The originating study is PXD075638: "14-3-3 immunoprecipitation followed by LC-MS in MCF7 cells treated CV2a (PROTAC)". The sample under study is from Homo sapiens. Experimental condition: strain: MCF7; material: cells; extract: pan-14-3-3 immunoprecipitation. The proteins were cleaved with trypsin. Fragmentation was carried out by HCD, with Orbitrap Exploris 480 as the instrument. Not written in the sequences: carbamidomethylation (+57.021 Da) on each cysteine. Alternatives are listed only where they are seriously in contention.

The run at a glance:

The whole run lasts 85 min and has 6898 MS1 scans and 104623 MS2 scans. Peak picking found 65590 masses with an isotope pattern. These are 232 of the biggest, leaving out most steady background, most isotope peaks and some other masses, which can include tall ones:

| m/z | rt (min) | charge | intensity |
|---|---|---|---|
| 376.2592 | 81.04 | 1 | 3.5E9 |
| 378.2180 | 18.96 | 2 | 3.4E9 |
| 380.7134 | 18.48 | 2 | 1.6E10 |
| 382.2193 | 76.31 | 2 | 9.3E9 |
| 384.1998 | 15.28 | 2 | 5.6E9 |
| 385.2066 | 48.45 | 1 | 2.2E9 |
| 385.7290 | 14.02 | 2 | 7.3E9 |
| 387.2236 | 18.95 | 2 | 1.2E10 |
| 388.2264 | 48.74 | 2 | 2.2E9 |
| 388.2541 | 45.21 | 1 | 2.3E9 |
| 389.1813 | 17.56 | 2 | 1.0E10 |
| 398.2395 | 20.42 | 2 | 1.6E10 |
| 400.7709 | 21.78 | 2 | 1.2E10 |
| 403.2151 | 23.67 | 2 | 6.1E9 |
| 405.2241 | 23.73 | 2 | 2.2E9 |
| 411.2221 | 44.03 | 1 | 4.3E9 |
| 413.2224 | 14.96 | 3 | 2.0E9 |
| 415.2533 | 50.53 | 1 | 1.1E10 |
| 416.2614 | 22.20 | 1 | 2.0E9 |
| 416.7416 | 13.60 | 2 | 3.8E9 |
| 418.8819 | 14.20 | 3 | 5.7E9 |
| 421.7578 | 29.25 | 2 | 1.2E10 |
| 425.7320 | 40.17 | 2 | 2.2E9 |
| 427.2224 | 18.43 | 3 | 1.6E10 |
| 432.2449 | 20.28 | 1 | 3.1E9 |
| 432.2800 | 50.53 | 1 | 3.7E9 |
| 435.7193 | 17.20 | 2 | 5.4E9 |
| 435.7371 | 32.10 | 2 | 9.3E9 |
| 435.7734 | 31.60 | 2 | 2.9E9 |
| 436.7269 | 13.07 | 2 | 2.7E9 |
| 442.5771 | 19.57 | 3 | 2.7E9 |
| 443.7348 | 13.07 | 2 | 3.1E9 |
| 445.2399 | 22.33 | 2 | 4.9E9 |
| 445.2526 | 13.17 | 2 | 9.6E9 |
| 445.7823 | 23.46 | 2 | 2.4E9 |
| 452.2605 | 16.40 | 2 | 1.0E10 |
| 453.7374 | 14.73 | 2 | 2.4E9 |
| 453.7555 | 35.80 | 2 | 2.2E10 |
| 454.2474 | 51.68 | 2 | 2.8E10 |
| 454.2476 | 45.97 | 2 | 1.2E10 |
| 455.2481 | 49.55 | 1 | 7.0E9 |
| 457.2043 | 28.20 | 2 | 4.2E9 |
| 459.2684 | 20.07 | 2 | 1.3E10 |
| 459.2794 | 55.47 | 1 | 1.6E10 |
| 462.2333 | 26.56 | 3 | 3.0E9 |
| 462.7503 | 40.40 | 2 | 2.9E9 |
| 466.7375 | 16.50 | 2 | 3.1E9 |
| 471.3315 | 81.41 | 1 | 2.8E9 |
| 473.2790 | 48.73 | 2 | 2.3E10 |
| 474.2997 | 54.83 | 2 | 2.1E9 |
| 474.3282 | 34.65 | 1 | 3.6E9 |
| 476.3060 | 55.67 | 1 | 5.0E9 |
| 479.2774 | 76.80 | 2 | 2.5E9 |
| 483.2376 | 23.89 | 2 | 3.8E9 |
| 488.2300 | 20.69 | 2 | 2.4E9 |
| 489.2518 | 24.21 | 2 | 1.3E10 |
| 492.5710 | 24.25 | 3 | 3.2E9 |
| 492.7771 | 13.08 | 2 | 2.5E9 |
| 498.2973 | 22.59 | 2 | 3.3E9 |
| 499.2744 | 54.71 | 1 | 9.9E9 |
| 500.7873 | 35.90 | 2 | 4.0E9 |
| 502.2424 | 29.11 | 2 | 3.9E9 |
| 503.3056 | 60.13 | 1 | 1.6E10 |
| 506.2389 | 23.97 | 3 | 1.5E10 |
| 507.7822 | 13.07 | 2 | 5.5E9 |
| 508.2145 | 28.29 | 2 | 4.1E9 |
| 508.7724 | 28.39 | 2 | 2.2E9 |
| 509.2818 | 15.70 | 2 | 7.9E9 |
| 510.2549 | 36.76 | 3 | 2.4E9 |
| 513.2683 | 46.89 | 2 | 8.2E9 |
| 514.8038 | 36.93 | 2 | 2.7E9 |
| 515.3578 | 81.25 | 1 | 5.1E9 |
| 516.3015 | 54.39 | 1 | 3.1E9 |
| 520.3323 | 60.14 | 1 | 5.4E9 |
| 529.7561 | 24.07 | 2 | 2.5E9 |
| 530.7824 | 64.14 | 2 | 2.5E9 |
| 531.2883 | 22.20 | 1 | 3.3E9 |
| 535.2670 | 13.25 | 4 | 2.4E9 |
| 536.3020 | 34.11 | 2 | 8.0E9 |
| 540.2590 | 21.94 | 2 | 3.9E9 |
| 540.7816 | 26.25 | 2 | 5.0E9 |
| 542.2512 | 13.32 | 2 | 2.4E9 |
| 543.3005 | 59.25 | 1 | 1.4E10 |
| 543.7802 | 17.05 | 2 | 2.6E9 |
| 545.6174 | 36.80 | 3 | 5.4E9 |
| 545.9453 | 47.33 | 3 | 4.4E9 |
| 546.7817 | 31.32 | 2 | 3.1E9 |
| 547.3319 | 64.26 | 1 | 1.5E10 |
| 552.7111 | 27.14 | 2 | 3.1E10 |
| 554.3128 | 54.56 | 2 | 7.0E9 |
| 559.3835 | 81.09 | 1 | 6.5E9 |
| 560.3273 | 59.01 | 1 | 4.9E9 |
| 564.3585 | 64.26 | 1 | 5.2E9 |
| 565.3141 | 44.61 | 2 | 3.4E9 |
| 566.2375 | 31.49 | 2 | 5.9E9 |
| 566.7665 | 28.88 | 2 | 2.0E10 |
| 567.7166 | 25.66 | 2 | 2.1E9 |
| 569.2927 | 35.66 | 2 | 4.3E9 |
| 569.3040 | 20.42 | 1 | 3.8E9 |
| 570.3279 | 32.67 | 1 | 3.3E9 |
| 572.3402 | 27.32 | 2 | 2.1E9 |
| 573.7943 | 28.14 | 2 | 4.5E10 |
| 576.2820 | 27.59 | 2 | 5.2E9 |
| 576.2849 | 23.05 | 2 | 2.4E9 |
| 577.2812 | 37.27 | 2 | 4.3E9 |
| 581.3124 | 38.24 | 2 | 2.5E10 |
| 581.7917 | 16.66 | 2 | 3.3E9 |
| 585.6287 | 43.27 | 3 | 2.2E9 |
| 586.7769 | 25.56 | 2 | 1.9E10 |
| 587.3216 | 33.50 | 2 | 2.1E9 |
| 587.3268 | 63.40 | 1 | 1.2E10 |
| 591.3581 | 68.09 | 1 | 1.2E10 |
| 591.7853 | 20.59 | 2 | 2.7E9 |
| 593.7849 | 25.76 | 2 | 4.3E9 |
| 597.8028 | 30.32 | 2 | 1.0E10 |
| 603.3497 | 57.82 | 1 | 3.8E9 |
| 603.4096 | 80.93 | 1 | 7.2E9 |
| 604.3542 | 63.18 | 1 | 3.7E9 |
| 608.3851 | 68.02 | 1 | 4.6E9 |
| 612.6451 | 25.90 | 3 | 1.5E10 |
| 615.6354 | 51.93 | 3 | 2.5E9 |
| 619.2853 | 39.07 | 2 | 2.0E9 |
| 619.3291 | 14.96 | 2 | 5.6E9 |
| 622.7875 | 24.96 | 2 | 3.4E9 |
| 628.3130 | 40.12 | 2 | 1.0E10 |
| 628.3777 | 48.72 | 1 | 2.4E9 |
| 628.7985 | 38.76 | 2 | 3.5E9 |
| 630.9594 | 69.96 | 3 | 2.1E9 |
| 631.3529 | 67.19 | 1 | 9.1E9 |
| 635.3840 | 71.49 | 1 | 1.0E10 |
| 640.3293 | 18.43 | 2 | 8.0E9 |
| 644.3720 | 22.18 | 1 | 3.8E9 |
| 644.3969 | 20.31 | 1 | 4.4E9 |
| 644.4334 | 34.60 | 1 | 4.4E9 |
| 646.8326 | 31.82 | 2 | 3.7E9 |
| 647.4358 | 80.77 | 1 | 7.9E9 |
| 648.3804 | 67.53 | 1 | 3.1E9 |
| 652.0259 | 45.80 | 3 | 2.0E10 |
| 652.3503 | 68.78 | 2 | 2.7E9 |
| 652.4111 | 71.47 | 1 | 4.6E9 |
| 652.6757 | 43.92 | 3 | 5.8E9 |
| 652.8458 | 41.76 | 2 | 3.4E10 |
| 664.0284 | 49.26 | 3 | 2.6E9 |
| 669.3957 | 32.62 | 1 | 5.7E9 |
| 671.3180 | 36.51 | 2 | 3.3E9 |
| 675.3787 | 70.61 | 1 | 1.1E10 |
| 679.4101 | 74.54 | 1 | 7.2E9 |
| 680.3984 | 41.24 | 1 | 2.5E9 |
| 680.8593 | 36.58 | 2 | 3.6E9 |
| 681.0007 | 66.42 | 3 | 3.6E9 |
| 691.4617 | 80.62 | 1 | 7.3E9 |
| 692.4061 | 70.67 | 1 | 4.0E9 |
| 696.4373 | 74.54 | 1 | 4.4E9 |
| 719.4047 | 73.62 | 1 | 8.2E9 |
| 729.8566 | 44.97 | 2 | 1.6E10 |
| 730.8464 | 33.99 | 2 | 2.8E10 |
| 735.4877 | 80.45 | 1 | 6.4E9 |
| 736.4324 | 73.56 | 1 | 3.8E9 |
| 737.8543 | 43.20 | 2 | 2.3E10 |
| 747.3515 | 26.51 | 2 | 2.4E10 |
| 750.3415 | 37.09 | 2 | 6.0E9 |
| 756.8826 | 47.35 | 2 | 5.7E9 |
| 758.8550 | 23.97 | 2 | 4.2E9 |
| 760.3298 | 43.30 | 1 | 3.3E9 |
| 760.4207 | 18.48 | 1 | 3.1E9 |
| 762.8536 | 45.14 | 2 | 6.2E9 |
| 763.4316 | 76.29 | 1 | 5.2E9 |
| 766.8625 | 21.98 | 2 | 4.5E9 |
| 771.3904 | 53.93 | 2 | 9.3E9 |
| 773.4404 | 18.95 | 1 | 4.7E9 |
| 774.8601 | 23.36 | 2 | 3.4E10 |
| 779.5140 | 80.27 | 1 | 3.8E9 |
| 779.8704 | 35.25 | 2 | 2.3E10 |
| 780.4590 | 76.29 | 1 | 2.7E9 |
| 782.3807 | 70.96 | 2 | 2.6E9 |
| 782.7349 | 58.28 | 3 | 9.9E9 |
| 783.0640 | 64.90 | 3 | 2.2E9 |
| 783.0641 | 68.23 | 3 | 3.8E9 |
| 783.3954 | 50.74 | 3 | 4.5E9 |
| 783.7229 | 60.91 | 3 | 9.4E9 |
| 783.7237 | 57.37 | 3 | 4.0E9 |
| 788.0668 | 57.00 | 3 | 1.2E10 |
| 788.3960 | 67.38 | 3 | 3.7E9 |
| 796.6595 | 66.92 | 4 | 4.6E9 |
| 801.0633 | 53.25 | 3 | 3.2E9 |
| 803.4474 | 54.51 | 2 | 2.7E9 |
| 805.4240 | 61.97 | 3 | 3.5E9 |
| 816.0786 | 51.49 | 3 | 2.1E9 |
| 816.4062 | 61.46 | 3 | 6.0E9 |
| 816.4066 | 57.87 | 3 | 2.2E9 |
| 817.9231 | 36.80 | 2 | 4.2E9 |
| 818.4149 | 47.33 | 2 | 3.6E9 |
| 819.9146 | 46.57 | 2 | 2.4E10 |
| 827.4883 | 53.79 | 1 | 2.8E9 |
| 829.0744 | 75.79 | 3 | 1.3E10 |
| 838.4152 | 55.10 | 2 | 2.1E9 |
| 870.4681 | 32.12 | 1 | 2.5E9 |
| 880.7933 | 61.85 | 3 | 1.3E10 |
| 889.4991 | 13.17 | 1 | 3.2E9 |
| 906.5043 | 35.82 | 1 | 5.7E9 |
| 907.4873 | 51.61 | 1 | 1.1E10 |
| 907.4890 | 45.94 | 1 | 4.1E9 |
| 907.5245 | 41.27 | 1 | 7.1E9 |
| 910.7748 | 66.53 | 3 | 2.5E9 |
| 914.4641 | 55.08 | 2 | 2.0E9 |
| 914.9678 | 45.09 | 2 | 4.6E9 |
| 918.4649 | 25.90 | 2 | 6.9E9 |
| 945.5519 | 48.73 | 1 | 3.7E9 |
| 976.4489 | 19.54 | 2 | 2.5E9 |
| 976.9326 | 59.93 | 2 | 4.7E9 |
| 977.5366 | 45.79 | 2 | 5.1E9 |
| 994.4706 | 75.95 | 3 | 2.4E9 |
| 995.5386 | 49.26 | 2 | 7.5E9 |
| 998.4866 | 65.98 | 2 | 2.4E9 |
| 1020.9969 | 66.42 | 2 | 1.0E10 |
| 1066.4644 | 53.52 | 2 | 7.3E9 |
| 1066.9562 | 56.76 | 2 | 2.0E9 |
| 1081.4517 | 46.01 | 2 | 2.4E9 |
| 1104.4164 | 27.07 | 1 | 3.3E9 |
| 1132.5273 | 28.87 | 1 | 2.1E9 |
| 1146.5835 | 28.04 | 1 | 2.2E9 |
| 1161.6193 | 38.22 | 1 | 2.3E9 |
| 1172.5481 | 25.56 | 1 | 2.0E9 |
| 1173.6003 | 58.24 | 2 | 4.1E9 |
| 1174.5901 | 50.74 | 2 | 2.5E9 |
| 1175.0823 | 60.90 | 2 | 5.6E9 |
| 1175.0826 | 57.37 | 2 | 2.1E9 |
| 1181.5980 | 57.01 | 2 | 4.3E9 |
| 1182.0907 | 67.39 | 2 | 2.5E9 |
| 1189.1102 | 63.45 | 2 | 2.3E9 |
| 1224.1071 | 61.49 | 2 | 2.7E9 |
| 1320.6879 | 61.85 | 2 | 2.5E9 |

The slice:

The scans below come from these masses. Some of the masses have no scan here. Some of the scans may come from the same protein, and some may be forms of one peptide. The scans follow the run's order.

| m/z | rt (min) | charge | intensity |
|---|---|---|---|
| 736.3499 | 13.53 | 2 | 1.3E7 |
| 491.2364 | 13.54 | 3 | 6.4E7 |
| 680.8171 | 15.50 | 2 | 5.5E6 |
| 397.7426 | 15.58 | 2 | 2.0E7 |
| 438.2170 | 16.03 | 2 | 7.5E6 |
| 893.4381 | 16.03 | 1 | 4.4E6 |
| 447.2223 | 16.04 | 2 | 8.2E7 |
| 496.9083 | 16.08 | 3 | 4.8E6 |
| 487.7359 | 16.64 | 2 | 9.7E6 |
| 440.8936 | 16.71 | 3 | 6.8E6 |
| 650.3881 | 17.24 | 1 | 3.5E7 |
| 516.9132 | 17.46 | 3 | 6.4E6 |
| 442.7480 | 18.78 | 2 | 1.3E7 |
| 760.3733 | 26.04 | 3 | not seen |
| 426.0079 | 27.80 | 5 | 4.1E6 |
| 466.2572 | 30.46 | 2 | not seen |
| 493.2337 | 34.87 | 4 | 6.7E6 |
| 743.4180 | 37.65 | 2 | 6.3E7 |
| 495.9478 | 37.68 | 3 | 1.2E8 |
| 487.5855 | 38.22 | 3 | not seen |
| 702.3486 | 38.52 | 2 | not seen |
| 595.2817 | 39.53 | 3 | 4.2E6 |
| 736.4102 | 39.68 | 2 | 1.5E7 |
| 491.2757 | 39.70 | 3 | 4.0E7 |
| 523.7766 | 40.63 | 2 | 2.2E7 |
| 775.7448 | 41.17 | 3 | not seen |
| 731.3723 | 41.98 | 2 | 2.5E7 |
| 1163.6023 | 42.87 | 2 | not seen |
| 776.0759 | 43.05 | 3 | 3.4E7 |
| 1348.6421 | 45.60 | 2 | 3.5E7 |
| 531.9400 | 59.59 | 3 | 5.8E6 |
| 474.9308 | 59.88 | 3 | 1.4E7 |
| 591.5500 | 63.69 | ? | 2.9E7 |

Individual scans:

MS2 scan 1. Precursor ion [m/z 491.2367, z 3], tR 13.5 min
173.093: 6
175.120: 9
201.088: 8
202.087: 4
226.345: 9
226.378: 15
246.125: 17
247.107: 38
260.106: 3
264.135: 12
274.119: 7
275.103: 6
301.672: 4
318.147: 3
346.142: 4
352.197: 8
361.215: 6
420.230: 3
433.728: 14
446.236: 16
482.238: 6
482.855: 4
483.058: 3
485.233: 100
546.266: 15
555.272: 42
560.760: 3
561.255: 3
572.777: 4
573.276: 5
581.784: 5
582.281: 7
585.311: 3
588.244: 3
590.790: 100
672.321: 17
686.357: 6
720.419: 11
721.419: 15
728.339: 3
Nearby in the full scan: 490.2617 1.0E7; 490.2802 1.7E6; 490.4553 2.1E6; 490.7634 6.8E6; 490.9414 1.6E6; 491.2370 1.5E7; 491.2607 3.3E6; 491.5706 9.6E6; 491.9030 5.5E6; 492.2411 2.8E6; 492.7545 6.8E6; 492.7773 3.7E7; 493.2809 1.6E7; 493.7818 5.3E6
What each peak is:
- internal-AE-CO, 173.093
- y(1), 175.120
- internal-AE, 201.088
- a(2), 264.135
- b(2)-H2O, 274.119
- b(2)-NH3, 275.103
- y(5)^2+, 301.672
- b(3)-NH3, 346.142
- y(6)^2+, 352.197
- y(7)^2+, 433.728
- y(4), 446.236
- y(8)-NH3^2+, 482.238
- prec-H2O^3+, 485.233
- y(9)-H2O^2+, 546.266
- y(9)^2+, 555.272
- y(10)-H2O^2+, 581.784
- y(10)-NH3^2+, 582.281
- y(5)-NH3, 585.311
- b(5)-H2O, 588.244
- y(10)^2+, 590.790
- y(11)^2+, 672.321
- y(6)-NH3, 686.357
Rank 1: QYAENYTRPSSR, 0.99
From: Leucine-rich repeat flightless-interacting protein 2 (LRRFIP2, Q9Y608)

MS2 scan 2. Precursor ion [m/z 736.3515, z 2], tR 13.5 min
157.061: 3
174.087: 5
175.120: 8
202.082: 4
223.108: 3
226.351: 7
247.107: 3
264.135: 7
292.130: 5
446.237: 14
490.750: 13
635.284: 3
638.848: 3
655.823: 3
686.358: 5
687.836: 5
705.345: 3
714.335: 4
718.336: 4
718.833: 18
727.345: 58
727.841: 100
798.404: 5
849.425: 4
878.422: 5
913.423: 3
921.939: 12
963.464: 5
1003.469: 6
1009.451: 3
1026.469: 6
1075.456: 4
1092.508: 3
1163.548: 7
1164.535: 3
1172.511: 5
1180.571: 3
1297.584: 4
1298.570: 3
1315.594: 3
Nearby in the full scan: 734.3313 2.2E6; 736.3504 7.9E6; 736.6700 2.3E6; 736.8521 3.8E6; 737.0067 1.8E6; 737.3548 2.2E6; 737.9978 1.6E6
What each peak is:
- y(1), 175.120
- a(2), 264.135
- b(2), 292.130
- y(4), 446.237
- y(8)^2+, 490.750
- y(6)-NH3, 686.358
- prec-H2O^2+, 727.345
- prec-NH3^2+, 727.841
- y(7)-NH3, 849.425
- y(8)-NH3, 963.464
- b(8), 1026.469
- y(9)-NH3, 1092.508
- y(10)-NH3, 1163.548
- y(10), 1180.571
- b(11), 1297.584
Rank 1: QYAENYTRPSSR, 0.90
From: Leucine-rich repeat flightless-interacting protein 2 (LRRFIP2, Q9Y608)

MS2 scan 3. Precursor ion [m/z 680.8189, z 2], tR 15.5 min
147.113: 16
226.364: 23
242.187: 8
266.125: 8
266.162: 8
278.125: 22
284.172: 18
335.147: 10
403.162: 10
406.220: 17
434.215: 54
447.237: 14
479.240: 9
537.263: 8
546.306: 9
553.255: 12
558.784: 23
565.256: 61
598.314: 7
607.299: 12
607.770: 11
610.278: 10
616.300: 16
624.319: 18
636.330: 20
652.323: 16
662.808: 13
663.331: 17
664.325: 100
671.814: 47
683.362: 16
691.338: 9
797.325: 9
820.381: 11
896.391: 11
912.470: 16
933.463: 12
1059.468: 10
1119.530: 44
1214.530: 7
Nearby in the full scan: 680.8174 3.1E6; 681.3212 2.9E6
What each peak is:
- y(1), 147.113
- y(2)-H2O, 266.162
- y(2), 284.172
- y(6)^2+, 406.220
- y(3), 447.237
- internal-HVYH, 537.263
- y(4), 546.306
- y(9)^2+, 558.784
- y(10)-H2O^2+, 607.299
- b(10)^2+, 607.770
- y(10)^2+, 616.300
- prec-H2O^2+, 671.814
- y(5), 683.362
- b(7)-H2O, 797.325
- b(8)-H2O, 896.391
- y(7), 912.470
- b(9)-H2O, 1059.468
- b(10), 1214.530
Rank 1: EN[Deamidated]GFTQHVYHK, 0.99
From: La-related protein 1 (LARP1, Q6PKG0)

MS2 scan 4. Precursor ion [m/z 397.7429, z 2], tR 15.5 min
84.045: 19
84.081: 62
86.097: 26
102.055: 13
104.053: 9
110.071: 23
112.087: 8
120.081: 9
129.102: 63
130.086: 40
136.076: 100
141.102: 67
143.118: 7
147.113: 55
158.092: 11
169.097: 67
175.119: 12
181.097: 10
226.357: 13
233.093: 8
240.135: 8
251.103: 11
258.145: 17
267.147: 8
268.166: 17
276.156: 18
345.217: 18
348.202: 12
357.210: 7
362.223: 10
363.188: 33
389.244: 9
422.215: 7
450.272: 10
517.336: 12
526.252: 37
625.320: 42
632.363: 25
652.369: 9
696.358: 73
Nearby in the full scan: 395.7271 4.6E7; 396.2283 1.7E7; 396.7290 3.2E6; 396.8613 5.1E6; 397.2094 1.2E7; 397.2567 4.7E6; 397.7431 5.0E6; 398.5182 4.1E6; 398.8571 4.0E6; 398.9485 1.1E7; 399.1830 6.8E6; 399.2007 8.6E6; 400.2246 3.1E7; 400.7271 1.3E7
What each peak is:
- imm(K-NH3), 84.081
- y(1)-H2O, 129.102
- y(1)-NH3, 130.086
- a(2), 143.118
- y(1), 147.113
- y(3), 345.217
- y(7)^2+, 362.223
- b(5), 450.272
Rank 1: AVT[Dehydrated]PVPTK, 0.25 / something unlisted, 0.75
From: La-related protein 1 (LARP1, Q6PKG0), if the peptide is right

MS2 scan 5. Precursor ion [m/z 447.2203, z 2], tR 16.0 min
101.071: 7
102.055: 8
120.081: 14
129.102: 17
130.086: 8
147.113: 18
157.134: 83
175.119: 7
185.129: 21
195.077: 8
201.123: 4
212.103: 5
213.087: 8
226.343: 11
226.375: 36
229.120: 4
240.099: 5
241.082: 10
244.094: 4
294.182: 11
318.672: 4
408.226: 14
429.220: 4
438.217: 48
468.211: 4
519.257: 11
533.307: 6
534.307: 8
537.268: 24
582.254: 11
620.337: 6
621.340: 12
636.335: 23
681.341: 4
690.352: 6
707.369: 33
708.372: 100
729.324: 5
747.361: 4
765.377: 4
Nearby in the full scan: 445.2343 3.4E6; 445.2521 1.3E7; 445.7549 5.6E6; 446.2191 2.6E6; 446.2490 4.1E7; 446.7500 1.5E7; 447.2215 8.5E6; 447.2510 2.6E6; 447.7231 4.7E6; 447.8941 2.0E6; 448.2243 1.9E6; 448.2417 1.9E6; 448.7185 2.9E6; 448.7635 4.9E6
What each peak is:
- a(1), 101.071
- imm(E), 102.055
- imm(F), 120.081
- y(1)-H2O, 129.102
- y(1)-NH3, 130.086
- y(1), 147.113
- b(2)-H2O, 240.099
- b(2)-NH3, 241.082
- y(2), 294.182
- y(5)^2+, 318.672
- y(3), 408.226
- prec-H2O^2+, 438.217
- b(4)-H2O, 468.211
- y(4)-H2O, 519.257
- y(4), 537.268
- b(5)-H2O, 582.254
- y(5), 636.335
- b(6)-H2O, 729.324
- y(6), 765.377
Rank 1: QEVENFK, 0.99
From: La-related protein 1 (LARP1, Q6PKG0) (or a close relative)

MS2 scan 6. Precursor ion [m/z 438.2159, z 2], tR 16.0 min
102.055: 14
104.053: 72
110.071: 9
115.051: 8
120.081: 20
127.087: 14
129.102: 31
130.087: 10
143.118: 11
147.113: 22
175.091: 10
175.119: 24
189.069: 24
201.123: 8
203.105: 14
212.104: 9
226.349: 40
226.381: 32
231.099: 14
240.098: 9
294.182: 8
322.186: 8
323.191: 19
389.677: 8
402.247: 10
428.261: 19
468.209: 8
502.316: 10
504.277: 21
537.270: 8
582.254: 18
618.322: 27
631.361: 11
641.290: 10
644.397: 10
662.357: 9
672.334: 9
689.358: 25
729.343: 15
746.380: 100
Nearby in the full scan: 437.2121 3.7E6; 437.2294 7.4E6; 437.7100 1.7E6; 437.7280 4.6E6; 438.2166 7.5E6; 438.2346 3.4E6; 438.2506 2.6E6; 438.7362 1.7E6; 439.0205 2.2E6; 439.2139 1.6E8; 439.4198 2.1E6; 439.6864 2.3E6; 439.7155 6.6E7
What each peak is:
- imm(E), 102.055
- imm(F), 120.081
- y(1)-H2O, 129.102
- y(1)-NH3, 130.087
- y(1), 147.113
- a(2), 212.104
- b(2), 240.098
- y(2), 294.182
- b(4), 468.209
- y(4), 537.270
- b(5), 582.254
- y(5)-H2O, 618.322
Rank 1: QE[Dehydrated]VENFK, 0.35 / QEVE[Dehydrated]NFK, 0.35 / something unlisted, 0.30
Positional isomers that this scan does not fully resolve.
From: La-related protein 1 (LARP1, Q6PKG0) (or a close relative), if the peptide is right

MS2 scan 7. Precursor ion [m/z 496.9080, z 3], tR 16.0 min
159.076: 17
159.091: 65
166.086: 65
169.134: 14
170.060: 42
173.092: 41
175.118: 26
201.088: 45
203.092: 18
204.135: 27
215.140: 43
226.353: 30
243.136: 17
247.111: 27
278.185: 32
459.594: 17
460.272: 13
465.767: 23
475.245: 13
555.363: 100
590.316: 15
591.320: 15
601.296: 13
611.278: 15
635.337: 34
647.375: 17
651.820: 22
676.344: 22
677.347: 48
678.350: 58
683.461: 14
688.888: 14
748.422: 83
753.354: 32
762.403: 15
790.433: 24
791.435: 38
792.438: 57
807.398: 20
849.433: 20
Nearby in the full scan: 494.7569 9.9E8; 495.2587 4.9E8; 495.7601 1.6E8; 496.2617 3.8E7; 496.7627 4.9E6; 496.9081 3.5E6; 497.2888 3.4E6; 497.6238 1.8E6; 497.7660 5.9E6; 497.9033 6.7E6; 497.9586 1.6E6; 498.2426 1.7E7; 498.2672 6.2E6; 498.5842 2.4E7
What each peak is:
- imm(W), 159.091
- y(2), 204.135
- y(11)^2+, 601.296
- y(6), 647.375
- y(12)^2+, 651.820
- y(7), 762.403
- y(8), 849.433
Rank 1: WTSQHSN[Deamidated]TQTLGK, 0.90
From: La-related protein 1 (LARP1, Q6PKG0)

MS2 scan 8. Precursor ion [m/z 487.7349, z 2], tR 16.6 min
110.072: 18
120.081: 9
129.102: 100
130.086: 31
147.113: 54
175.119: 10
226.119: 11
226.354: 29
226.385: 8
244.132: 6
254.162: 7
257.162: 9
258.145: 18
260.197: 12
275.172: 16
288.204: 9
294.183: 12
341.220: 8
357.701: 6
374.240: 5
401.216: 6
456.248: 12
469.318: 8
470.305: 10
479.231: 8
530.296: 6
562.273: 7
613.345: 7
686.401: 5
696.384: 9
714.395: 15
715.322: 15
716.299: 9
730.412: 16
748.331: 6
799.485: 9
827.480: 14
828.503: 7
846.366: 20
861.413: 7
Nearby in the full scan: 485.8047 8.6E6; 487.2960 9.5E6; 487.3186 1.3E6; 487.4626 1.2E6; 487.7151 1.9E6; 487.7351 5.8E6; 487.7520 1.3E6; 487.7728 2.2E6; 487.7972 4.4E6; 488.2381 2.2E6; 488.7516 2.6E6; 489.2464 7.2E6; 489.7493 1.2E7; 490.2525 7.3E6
What each peak is:
- imm(F), 120.081
- y(1)-H2O, 129.102
- y(1)-NH3, 130.086
- y(1), 147.113
- y(2), 294.183
- prec-NH3^2+, 479.231
- y(5), 715.322
- y(6), 846.366
Rank 1: KMYEEFK, 0.99
From: La-related protein 1 (LARP1, Q6PKG0)

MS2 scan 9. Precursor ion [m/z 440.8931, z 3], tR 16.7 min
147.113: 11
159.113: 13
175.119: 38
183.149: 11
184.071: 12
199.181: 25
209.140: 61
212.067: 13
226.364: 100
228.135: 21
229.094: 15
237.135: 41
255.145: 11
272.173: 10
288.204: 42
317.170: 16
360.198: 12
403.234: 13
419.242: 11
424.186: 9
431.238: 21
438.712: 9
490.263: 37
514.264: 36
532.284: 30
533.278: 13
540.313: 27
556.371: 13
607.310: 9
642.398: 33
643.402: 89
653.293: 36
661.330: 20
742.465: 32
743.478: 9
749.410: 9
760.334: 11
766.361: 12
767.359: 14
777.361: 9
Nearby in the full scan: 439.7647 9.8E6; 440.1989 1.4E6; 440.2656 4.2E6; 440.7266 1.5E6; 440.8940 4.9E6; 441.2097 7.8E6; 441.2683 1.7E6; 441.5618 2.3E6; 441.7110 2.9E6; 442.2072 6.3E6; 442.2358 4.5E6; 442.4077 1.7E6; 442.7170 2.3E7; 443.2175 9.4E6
What each peak is:
- y(1), 175.119
- y(3), 360.198
- y(4), 431.238
- b(4), 514.264
- y(5), 532.284
- b(5), 661.330
Rank 1: LRDEFQTANAR, 0.99
From: Protein GREB1 (GREB1, Q4ZG55)

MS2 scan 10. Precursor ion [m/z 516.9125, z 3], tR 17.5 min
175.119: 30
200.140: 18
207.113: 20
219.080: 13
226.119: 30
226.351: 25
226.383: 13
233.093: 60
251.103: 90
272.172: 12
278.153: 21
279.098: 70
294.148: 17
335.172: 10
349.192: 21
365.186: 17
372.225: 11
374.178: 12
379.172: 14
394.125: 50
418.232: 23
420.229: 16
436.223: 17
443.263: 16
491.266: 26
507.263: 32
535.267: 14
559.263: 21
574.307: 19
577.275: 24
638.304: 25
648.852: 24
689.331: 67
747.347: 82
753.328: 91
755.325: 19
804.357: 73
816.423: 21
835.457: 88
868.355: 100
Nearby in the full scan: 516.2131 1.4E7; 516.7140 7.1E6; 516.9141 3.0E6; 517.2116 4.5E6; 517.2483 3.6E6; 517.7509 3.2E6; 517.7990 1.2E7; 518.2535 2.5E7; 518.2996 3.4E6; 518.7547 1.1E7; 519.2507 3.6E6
What each peak is:
- y(1), 175.119
- y(6)^2+, 374.178
- b(4), 379.172
- y(4), 535.267
- b(6)-H2O, 559.263
- b(6), 577.275
- y(6), 747.347
Rank 1: HSPGPTPQPDCSLR, 0.90
From: Protein GREB1 (GREB1, Q4ZG55)

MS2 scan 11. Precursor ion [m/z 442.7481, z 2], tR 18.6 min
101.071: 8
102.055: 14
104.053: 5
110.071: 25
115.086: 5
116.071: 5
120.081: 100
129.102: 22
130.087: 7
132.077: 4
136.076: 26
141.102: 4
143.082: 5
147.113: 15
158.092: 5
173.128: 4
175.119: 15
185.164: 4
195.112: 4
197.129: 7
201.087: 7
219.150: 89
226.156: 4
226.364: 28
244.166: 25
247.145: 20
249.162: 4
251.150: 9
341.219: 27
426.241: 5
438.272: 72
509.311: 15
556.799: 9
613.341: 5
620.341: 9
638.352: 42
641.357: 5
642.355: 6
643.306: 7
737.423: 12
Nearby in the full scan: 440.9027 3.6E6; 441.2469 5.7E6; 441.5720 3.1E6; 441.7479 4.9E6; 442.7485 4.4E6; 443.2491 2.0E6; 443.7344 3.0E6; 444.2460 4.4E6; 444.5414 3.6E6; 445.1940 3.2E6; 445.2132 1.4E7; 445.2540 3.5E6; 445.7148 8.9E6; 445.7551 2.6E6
What each peak is:
- imm(E), 102.055
- imm(F), 120.081
- y(1)-H2O, 129.102
- y(1)-NH3, 130.087
- y(1), 147.113
- internal-PP, 195.112
- internal-EA, 201.087
- a(2), 219.150
- y(2)-H2O, 226.156
- y(2), 244.166
- b(2), 247.145
- y(3), 341.219
- y(4), 438.272
- y(5), 509.311
- y(6)-H2O, 620.341
- y(6), 638.352
- y(7), 737.423
Rank 1: FVEAPPPK, 0.99
From: La-related protein 1 (LARP1, Q6PKG0)

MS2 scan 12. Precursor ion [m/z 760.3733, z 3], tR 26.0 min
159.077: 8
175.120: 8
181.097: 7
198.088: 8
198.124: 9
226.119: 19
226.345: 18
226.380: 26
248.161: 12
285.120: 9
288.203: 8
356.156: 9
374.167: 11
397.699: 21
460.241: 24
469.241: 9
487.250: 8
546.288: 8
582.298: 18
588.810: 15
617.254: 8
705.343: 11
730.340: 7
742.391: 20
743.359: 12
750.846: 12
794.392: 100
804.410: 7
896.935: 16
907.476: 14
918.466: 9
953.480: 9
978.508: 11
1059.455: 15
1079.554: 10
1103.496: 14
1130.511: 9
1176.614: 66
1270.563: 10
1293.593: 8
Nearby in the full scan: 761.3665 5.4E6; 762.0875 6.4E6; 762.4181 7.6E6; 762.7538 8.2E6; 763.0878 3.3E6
What each peak is:
- b(2), 159.077
- y(1), 175.120
- b(3)-H2O, 198.088
- internal-QP-CO, 198.124
- internal-QP, 226.119
- b(4)-H2O, 285.120
- b(5)-H2O, 356.156
- b(5), 374.167
- y(7)^2+, 397.699
- b(6)-H2O, 469.241
- b(6), 487.250
- y(11)^2+, 588.810
- b(9), 730.340
- y(7), 794.392
- y(18)^2+, 896.935
- y(8), 907.476
- y(19)^2+, 953.480
- y(9), 978.508
- y(10), 1079.554
- b(13), 1103.496
- y(11), 1176.614
Rank 1: ASGSALGGESSAQPTALPQGEHAR, 0.90
From: Protein GREB1 (GREB1, Q4ZG55)

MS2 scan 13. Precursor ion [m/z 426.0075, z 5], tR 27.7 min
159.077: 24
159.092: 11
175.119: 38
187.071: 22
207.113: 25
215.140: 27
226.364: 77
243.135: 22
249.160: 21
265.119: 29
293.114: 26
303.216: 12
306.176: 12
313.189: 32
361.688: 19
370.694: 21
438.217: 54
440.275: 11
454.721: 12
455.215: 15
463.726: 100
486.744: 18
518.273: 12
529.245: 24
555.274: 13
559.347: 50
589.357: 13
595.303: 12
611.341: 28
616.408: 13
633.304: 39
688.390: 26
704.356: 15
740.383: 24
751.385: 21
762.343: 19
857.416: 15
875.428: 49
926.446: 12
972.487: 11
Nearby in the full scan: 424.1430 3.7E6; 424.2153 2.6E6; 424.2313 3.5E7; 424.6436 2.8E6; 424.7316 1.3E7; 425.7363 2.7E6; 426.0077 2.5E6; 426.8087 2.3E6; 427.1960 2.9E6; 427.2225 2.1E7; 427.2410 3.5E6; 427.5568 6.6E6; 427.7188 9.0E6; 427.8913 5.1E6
What each peak is:
- internal-GE-CO, 159.077
- y(1), 175.119
- internal-GE, 187.071
- a(2), 215.140
- b(2), 243.135
- y(2), 303.216
- y(5)^2+, 306.176
- y(6)-H2O^2+, 361.688
- y(6)^2+, 370.694
- b(7)^2+, 438.217
- y(3), 440.275
- y(8)-H2O^2+, 454.721
- y(8)-NH3^2+, 455.215
- y(8)^2+, 463.726
- b(8)^2+, 486.744
- internal-DFRV, 518.273
- y(9)^2+, 529.245
- y(5), 611.341
- y(6), 740.383
- b(7)-H2O, 857.416
- b(7), 875.428
- y(8), 926.446
- b(8), 972.487
Rank 1: LEDFRVDPPMGEEGNHKR, 0.99
From: La-related protein 1 (LARP1, Q6PKG0)

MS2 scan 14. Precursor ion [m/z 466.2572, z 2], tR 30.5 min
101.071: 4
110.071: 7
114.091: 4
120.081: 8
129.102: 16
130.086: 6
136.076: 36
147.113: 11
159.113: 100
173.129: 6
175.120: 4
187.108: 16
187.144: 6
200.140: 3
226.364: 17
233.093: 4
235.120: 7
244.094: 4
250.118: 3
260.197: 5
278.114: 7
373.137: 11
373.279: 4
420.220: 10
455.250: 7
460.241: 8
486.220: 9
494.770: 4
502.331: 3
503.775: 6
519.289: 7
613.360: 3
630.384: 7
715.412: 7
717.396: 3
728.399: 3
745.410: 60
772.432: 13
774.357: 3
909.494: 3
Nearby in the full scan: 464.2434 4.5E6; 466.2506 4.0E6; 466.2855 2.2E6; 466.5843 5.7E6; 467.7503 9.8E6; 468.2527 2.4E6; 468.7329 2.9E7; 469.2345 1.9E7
What each peak is:
- imm(Q), 101.071
- y(1)-H2O, 129.102
- y(1)-NH3, 130.086
- y(1), 147.113
- a(2), 159.113
- b(2), 187.108
- internal-DQ, 244.094
- y(2), 260.197
- internal-DQE, 373.137
- y(3), 373.279
- internal-DQEL, 486.220
- y(5)-NH3, 613.360
- y(5), 630.384
- y(6), 745.410
Rank 1: SVDQELLK, 0.99
From: La-related protein 1 (LARP1, Q6PKG0)

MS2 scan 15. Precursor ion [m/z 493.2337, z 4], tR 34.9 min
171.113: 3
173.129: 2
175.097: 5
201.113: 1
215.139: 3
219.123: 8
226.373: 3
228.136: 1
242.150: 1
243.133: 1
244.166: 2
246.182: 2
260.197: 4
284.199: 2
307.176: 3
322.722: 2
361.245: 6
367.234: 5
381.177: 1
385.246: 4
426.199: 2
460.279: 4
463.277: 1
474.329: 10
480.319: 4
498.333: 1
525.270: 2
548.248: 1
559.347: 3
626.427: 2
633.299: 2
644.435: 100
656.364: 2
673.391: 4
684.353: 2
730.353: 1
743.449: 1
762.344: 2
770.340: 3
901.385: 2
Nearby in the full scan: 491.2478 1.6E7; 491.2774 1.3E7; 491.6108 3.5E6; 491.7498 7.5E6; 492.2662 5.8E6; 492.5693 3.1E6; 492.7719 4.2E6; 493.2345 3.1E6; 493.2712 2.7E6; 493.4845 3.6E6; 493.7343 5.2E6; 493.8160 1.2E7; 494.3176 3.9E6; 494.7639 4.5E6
What each peak is:
- a(2), 215.139
- b(2), 243.133
- y(10)^2+, 548.248
- y(7), 770.340
- y(8), 901.385
Rank 1: LEDFRVDPPMGEEGNHK, 0.90
From: La-related protein 1 (LARP1, Q6PKG0)

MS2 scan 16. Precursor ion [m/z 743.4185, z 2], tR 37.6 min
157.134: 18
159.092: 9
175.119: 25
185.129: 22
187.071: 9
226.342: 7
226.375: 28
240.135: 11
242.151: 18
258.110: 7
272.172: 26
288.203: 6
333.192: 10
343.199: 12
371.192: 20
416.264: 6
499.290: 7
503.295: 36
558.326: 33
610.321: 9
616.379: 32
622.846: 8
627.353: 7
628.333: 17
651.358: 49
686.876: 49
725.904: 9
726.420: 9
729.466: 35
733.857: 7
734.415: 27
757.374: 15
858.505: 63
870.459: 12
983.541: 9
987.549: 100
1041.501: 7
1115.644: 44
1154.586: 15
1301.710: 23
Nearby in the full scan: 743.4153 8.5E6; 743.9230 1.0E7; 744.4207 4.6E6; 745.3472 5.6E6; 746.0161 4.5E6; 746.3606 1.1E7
What each peak is:
- a(2), 157.134
- y(1), 175.119
- b(2), 185.129
- internal-GE, 187.071
- b(3), 242.151
- internal-AGE, 258.110
- y(2), 288.203
- a(4), 343.199
- b(4), 371.192
- y(3), 416.264
- b(5), 499.290
- y(4), 503.295
- y(9)^2+, 558.326
- b(6)-H2O, 610.321
- y(5), 616.379
- y(10)^2+, 622.846
- b(6), 628.333
- y(11)^2+, 651.358
- y(12)^2+, 686.876
- y(6), 729.466
- prec-H2O^2+, 734.415
- b(7), 757.374
- y(7), 858.505
- b(8), 870.459
- b(9), 983.541
- y(8), 987.549
- y(9), 1115.644
- y(11), 1301.710
Rank 1: LAGEKEELLSQIR, 0.99
From: Leucine-rich repeat flightless-interacting protein 2 (LRRFIP2, Q9Y608)

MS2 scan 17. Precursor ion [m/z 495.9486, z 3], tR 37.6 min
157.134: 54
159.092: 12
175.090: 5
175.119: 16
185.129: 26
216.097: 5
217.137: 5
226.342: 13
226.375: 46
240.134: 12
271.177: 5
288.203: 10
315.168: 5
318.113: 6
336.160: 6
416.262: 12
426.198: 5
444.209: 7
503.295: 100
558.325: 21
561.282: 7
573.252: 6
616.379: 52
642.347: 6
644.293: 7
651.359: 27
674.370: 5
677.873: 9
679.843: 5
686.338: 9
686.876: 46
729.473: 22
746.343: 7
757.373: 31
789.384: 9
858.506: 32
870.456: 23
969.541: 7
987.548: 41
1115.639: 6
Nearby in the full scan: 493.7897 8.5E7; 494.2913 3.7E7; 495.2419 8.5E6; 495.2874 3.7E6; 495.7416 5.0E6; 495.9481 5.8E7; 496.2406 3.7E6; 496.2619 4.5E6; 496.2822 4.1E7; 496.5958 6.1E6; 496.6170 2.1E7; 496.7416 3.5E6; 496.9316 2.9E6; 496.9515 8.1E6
The same neutral mass as scan 16, in a different charge state and at about the same time. Shared peaks include that scan's y(4), y(5), y(7), y(8), y(9), y(9)^2+, y(11)^2+ and y(12)^2+.
What each peak is:
- a(2), 157.134
- y(1), 175.119
- b(2), 185.129
- internal-SQ, 216.097
- y(2)-NH3, 271.177
- y(2), 288.203
- internal-GEK, 315.168
- y(3), 416.262
- internal-GEKE, 444.209
- y(4), 503.295
- y(9)^2+, 558.325
- y(5), 616.379
- y(11)-H2O^2+, 642.347
- y(11)^2+, 651.359
- y(12)-H2O^2+, 677.873
- y(12)^2+, 686.876
- b(7), 757.373
- y(7), 858.506
- b(8), 870.456
- y(8)-H2O, 969.541
- y(8), 987.548
- y(9), 1115.639
Rank 1: LAGEKEELLSQIR, 0.99
From: Leucine-rich repeat flightless-interacting protein 2 (LRRFIP2, Q9Y608)

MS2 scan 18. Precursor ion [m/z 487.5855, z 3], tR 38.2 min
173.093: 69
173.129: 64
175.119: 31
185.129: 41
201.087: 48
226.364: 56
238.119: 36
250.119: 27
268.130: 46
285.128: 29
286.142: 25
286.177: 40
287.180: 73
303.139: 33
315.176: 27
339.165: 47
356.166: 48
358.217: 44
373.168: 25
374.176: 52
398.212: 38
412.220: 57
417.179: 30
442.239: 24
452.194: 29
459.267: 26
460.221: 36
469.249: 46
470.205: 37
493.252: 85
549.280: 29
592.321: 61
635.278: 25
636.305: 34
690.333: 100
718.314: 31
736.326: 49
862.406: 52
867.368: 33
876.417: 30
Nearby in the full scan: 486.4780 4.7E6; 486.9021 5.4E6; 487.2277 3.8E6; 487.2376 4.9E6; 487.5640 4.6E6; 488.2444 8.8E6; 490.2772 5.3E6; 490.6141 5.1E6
What each peak is:
- a(2), 173.129
- y(1), 175.119
- y(6)-H2O^2+, 374.176
- y(4), 549.280
- y(5), 636.305
- y(7), 862.406
Rank 1: SLPTTVPESPNYR, 0.90
From: La-related protein 1 (LARP1, Q6PKG0)

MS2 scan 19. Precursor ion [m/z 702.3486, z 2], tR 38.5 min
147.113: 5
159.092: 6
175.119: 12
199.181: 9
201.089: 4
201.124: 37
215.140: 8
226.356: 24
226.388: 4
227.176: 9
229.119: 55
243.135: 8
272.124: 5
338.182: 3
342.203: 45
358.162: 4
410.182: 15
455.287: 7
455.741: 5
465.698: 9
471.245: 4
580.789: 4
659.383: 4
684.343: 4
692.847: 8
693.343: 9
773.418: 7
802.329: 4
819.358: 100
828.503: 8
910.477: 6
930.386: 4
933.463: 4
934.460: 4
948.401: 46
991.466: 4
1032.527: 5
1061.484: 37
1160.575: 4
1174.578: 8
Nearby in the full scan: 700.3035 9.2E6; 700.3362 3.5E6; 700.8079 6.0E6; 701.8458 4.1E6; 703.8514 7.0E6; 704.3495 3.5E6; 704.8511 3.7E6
What each peak is:
- y(1), 175.119
- a(2), 215.140
- b(2), 243.135
- y(7)^2+, 455.741
- y(9)^2+, 580.789
- prec-H2O^2+, 692.847
- prec-NH3^2+, 693.343
- y(6), 773.418
- y(7), 910.477
- y(9), 1160.575
Rank 1: ELSYHNLELER at M+1, 0.55 / something unlisted, 0.45
From: Protein GREB1 (GREB1, Q4ZG55) (or a close relative), if the peptide is right

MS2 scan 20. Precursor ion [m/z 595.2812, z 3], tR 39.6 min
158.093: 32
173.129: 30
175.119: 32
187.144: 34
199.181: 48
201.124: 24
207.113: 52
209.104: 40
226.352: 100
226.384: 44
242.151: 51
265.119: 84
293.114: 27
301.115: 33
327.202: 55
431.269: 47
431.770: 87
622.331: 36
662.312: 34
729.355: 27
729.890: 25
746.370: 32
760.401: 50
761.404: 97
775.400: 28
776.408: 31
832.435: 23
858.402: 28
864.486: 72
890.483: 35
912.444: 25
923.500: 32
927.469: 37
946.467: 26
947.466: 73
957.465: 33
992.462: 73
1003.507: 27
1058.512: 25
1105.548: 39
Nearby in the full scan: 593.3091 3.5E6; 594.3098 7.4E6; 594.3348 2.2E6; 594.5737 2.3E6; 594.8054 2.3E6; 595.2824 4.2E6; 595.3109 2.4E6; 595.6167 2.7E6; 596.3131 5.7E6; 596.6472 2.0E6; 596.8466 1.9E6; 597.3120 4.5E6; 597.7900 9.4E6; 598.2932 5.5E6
What each peak is:
- a(2), 265.119
- b(2), 293.114
- y(13)^2+, 746.370
- y(7), 832.435
- y(8), 992.462
- y(9), 1105.548
Rank 1: YEDASLICSHYQGIK, 0.90
From: Protein GREB1 (GREB1, Q4ZG55)

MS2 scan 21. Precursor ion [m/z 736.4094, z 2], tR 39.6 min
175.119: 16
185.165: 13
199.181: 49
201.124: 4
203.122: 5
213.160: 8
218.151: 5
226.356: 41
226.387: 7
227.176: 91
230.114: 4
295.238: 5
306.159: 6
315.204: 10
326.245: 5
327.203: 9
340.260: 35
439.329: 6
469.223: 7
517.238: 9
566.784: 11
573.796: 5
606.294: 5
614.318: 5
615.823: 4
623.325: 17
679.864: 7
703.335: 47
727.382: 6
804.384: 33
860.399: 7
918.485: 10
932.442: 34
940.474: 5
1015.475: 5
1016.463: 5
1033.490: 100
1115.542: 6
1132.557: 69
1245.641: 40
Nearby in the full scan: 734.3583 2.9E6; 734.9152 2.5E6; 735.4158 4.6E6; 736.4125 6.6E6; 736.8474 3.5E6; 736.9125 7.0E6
What each peak is:
- y(1), 175.119
- internal-IV-CO, 185.165
- a(2), 199.181
- internal-VT, 201.124
- internal-IV, 213.160
- b(2), 227.176
- internal-TQ, 230.114
- y(2), 306.159
- internal-LIV, 326.245
- b(3), 340.260
- b(4), 439.329
- y(3), 469.223
- y(9)^2+, 566.784
- y(10)-H2O^2+, 614.318
- y(10)^2+, 623.325
- y(11)^2+, 679.864
- y(5), 703.335
- y(6), 804.384
- y(7), 932.442
- y(8)-H2O, 1015.475
- y(8)-NH3, 1016.463
- y(8), 1033.490
- y(9), 1132.557
- y(10), 1245.641
Rank 1: ILIVTQTPHYMR, 0.99
From: La-related protein 1 (LARP1, Q6PKG0)

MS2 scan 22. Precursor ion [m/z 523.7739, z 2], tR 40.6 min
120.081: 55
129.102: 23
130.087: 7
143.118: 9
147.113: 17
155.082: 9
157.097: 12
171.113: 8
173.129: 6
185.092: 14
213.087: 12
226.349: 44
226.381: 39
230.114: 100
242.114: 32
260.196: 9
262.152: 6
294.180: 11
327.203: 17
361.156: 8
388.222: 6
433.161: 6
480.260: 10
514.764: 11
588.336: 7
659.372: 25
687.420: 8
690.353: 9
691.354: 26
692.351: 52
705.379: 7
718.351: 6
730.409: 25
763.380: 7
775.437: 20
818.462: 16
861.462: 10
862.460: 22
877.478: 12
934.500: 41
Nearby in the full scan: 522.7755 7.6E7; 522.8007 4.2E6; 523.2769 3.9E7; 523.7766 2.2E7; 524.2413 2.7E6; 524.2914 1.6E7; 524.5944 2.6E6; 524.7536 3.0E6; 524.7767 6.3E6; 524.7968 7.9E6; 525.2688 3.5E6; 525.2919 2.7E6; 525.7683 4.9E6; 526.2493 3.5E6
What each peak is:
- y(1)-H2O, 129.102
- y(1)-NH3, 130.087
- y(1), 147.113
- a(2), 157.097
- b(2), 185.092
- b(3), 242.114
- y(2), 260.196
- internal-STED, 433.161
- y(9)^2+, 480.260
- prec-H2O^2+, 514.764
- y(6), 692.351
- y(8), 862.460
Rank 1: SPGLSTEDLK, 0.99
From: Peripheral plasma membrane protein CASK (CASK, O14936)

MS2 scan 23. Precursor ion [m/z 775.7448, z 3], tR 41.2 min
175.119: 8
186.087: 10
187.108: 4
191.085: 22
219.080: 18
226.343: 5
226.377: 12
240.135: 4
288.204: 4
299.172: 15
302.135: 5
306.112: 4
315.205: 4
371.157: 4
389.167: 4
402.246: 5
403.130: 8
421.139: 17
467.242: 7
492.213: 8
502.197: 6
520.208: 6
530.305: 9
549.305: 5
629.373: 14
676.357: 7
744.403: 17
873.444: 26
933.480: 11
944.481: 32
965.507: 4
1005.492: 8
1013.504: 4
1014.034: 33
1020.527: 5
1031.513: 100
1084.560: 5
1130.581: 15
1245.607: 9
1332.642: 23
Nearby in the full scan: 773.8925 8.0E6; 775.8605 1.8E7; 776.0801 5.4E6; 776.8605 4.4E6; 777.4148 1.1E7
What each peak is:
- b(2), 186.087
- internal-APA, 240.135
- b(3), 299.172
- y(3), 315.205
- y(9)^2+, 467.242
- y(20)^3+, 676.357
- y(9), 933.480
- y(19)^2+, 965.507
- y(20)^2+, 1014.034
Rank 1: NALPPVLTTVNGQSPPEHSAPAK, 0.90
From: La-related protein 1 (LARP1, Q6PKG0)
Probable second peptide in the scan: SMSDVSAEDVQNLR [z=2] - y(1) 175.119, b(2) 219.080, y(2) 288.204, b(3) 306.112, y(3) 402.246, b(4) 421.139, b(5) 520.208, y(4) 530.305, y(5) 629.373, y(6) 744.403, y(7) 873.444, y(8) 944.481, y(9) 1031.513, y(10) 1130.581, y(11) 1245.607, y(12) 1332.642

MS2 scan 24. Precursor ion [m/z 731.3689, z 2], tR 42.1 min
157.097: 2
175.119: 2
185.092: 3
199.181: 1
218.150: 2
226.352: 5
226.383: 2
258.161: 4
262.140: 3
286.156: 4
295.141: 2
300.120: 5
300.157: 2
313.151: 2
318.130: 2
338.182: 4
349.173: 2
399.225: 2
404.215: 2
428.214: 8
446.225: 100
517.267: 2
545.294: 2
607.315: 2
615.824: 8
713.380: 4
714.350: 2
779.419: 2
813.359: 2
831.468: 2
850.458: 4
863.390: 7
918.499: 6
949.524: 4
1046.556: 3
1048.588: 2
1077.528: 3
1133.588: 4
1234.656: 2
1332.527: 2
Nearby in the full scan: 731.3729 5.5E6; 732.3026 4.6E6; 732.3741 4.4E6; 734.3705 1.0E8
What each peak is: -
Rank 1: no reliable match

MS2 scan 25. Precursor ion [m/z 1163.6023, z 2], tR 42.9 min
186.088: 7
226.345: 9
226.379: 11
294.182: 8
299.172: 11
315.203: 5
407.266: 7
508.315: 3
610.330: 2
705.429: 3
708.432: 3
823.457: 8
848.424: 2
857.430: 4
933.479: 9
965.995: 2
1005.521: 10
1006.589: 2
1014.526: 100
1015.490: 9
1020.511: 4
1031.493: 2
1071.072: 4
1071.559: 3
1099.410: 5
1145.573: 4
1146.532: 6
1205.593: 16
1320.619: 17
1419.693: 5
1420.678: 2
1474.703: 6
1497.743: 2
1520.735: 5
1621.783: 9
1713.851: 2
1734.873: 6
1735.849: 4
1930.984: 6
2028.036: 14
Against scan 23, the neutral mass is about 0.98 Da heavier. The peaks in common include scan 23's b(2), b(3), y(3) and y(9). Moved by the same mass, divided by the ion's charge: that scan's y(19)^2+ to 965.995, y(20)^2+ to 1014.526.
What each peak is:
- b(2), 186.088
- internal-PPV, 294.182
- b(3), 299.172
- y(3), 315.203
- internal-LPPV, 407.266
- internal-PPVLT, 508.315
- y(6), 610.330
- b(7), 705.429
- y(9), 933.479
- y(19)^2+, 965.995
- y(20)-H2O^2+, 1005.521
- b(10), 1006.589
- y(20)^2+, 1014.526
- y(10), 1020.511
- y(21)^2+, 1071.072
- y(12), 1205.593
- y(13), 1320.619
- y(14), 1419.693
- y(15), 1520.735
- y(16), 1621.783
- y(17), 1734.873
- y(19), 1930.984
- y(20), 2028.036
Rank 1: NALPPVLTTVN[Deamidated]GQSPPEHSAPAK, 0.99
From: La-related protein 1 (LARP1, Q6PKG0)

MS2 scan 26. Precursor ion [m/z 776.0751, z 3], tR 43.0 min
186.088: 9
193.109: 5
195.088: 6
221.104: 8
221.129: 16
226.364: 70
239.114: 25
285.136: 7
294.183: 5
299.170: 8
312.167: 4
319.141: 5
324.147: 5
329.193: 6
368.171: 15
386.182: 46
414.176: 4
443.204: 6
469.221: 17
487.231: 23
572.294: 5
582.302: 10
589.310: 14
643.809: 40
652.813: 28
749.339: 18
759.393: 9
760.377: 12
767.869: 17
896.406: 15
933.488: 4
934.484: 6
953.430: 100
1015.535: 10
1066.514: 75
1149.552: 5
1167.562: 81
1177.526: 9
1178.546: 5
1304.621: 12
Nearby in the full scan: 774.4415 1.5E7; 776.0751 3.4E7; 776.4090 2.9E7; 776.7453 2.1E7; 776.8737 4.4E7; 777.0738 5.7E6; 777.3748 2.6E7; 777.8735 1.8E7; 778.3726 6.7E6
What each peak is:
- b(2), 186.088
- b(3), 299.170
- y(9), 933.488
Rank 1: NALPPVLTTVN[Deamidated]GQSPPEHSAPAK, 0.15 / NALPPVLTTVNGQSPPEHSAPAK at M+1, 0.10 / something unlisted, 0.75
From: La-related protein 1 (LARP1, Q6PKG0), if the peptide is right

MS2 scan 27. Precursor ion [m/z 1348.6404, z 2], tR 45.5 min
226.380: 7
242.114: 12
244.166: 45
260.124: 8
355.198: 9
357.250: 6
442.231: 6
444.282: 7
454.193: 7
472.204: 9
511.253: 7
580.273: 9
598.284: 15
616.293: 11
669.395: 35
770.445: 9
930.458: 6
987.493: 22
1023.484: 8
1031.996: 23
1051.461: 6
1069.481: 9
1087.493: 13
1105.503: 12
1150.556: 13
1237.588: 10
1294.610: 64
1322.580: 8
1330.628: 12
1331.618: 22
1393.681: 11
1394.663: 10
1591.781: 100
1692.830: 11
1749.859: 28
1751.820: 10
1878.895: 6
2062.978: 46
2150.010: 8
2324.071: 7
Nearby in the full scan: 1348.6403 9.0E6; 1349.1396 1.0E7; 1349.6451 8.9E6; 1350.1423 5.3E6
What each peak is:
- b(3)-H2O, 242.114
- y(2), 244.166
- b(3), 260.124
- b(4)-H2O, 355.198
- y(3), 357.250
- b(5)-H2O, 442.231
- y(4), 444.282
- internal-PSEGT, 472.204
- b(7)-H2O, 616.293
- y(6), 669.395
- y(7), 770.445
- y(9), 987.493
- y(20)-NH3^2+, 1023.484
- y(20)^2+, 1031.996
- b(12)-H2O, 1087.493
- b(12), 1105.503
- y(10), 1150.556
- y(11), 1237.588
- y(12), 1294.610
- y(13), 1393.681
- y(15), 1591.781
- y(16), 1692.830
- y(17), 1749.859
- y(18), 1878.895
- y(20), 2062.978
- y(21), 2150.010
- y(23), 2324.071
Rank 1: TASISSSPSEGTPTVGSYGCTPQSLPK, 0.99
From: La-related protein 1 (LARP1, Q6PKG0)

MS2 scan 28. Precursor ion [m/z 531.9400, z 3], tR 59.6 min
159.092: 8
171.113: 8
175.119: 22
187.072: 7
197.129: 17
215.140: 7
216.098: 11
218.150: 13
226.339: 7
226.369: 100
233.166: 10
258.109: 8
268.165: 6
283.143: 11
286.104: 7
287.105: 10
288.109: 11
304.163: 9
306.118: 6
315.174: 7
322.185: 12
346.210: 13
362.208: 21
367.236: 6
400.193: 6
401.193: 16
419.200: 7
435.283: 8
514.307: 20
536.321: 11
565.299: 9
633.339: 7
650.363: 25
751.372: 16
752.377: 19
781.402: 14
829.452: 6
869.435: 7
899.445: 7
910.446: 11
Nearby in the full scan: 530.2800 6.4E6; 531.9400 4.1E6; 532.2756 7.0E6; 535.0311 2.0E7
What each peak is:
- b(2), 171.113
- y(1), 175.119
- y(2), 322.185
- internal-TLF, 362.208
- y(4), 536.321
- y(5)-NH3, 633.339
- y(5), 650.363
- y(6), 781.402
- y(7), 910.446
Rank 1: LGIGQSQEMNTLFR, 0.99
From: La-related protein 1 (LARP1, Q6PKG0) (or a close relative)

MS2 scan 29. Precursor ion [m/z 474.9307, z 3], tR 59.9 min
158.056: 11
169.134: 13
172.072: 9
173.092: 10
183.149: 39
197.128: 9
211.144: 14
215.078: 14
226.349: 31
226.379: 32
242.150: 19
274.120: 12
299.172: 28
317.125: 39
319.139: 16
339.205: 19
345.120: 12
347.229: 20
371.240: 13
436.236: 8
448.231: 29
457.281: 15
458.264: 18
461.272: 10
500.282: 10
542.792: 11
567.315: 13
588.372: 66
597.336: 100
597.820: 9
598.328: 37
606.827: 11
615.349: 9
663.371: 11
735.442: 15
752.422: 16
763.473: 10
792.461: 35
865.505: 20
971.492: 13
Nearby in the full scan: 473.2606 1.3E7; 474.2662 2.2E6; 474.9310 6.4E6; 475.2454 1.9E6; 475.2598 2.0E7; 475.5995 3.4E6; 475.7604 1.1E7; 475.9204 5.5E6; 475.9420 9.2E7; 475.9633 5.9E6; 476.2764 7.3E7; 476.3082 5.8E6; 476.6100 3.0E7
What each peak is:
- a(2), 183.149
- b(2), 211.144
- y(5)^2+, 299.172
- b(3), 339.205
- y(3), 371.240
- y(4), 500.282
- y(9)^2+, 542.792
- b(5), 567.315
- y(5), 597.336
- y(10)-H2O^2+, 597.820
- y(10)^2+, 606.827
- y(11)^2+, 663.371
- y(8), 971.492
Rank 1: PLQIDMKPEVPR, 0.99
From: La-related protein 1 (LARP1, Q6PKG0)

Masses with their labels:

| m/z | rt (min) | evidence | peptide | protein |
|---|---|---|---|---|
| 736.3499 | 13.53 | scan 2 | QYAENYTRPSSR | LRRFIP2 |
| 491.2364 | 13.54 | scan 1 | QYAENYTRPSSR | LRRFIP2 |
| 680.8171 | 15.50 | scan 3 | EN[Deamidated]GFTQHVYHK | LARP1 |
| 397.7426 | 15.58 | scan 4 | AVT[Dehydrated]PVPTK (only a guess) | LARP1, if the peptide is right |
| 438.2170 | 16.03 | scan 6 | QE[Dehydrated]VENFK (only a guess) | LARP1 (or a close relative), if the peptide is right |
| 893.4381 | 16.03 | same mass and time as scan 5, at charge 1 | QEVENFK | LARP1 (or a close relative) |
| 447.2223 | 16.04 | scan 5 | QEVENFK | LARP1 (or a close relative) |
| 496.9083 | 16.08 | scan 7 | WTSQHSN[Deamidated]TQTLGK | LARP1 |
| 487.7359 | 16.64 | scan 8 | KMYEEFK | LARP1 |
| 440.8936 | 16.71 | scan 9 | LRDEFQTANAR | GREB1 |
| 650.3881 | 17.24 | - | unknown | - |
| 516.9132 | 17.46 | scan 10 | HSPGPTPQPDCSLR | GREB1 |
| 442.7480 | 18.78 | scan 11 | FVEAPPPK | LARP1 |
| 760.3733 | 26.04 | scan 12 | ASGSALGGESSAQPTALPQGEHAR | GREB1 |
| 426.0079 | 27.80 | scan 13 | LEDFRVDPPMGEEGNHKR | LARP1 |
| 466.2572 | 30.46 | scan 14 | SVDQELLK | LARP1 |
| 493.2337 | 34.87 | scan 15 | LEDFRVDPPMGEEGNHK | LARP1 |
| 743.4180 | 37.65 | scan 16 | LAGEKEELLSQIR | LRRFIP2 |
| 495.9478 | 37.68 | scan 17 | LAGEKEELLSQIR | LRRFIP2 |
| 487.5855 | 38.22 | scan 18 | SLPTTVPESPNYR | LARP1 |
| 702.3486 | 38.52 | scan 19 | ELSYHNLELER at M+1 (uncertain) | GREB1 (or a close relative), if the peptide is right |
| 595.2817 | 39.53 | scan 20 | YEDASLICSHYQGIK | GREB1 |
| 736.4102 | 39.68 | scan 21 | ILIVTQTPHYMR | LARP1 |
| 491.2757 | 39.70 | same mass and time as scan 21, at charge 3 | ILIVTQTPHYMR | LARP1 |
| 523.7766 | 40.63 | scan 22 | SPGLSTEDLK | CASK |
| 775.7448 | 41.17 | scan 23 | NALPPVLTTVNGQSPPEHSAPAK | LARP1 |
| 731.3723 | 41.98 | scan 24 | unknown | - |
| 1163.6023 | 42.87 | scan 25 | NALPPVLTTVN[Deamidated]GQSPPEHSAPAK | LARP1 |
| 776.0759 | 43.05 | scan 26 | NALPPVLTTVN[Deamidated]GQSPPEHSAPAK (only a guess) | LARP1, if the peptide is right |
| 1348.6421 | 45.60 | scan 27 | TASISSSPSEGTPTVGSYGCTPQSLPK | LARP1 |
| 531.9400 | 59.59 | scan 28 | LGIGQSQEMNTLFR | LARP1 (or a close relative) |
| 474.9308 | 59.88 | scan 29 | PLQIDMKPEVPR | LARP1 |
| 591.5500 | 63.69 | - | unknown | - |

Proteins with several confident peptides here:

- Scans 1, 2, 16 and 17: 2 peptides of Leucine-rich repeat flightless-interacting protein 2 (LRRFIP2, Q9Y608). These scans cover residues 299-310 and 573-585 of its 721 residues.
- Scans 3, 5, 7, 8, 11, 13, 14, 15, 18, 21, 23, 25, 27, 28 and 29: 14 peptides of La-related protein 1 (LARP1, Q6PKG0). These scans cover residues 116-123, 130-152, 254-265, 397-404, 643-654, 704-710, 766-778, 845-871, 882-892, 904-917, 930-936, 1021-1038 and 1084-1096 of its 1096 residues. 2 of the peptides could also come from a close relative. Scans 4, 6 and 26 may belong here too.
- Scans 9, 10, 12 and 20: 4 peptides of Protein GREB1 (GREB1, Q4ZG55). These scans cover residues 1136-1159, 1192-1205, 1419-1433 and 1926-1936 of its 1949 residues. Scan 19 may belong here too.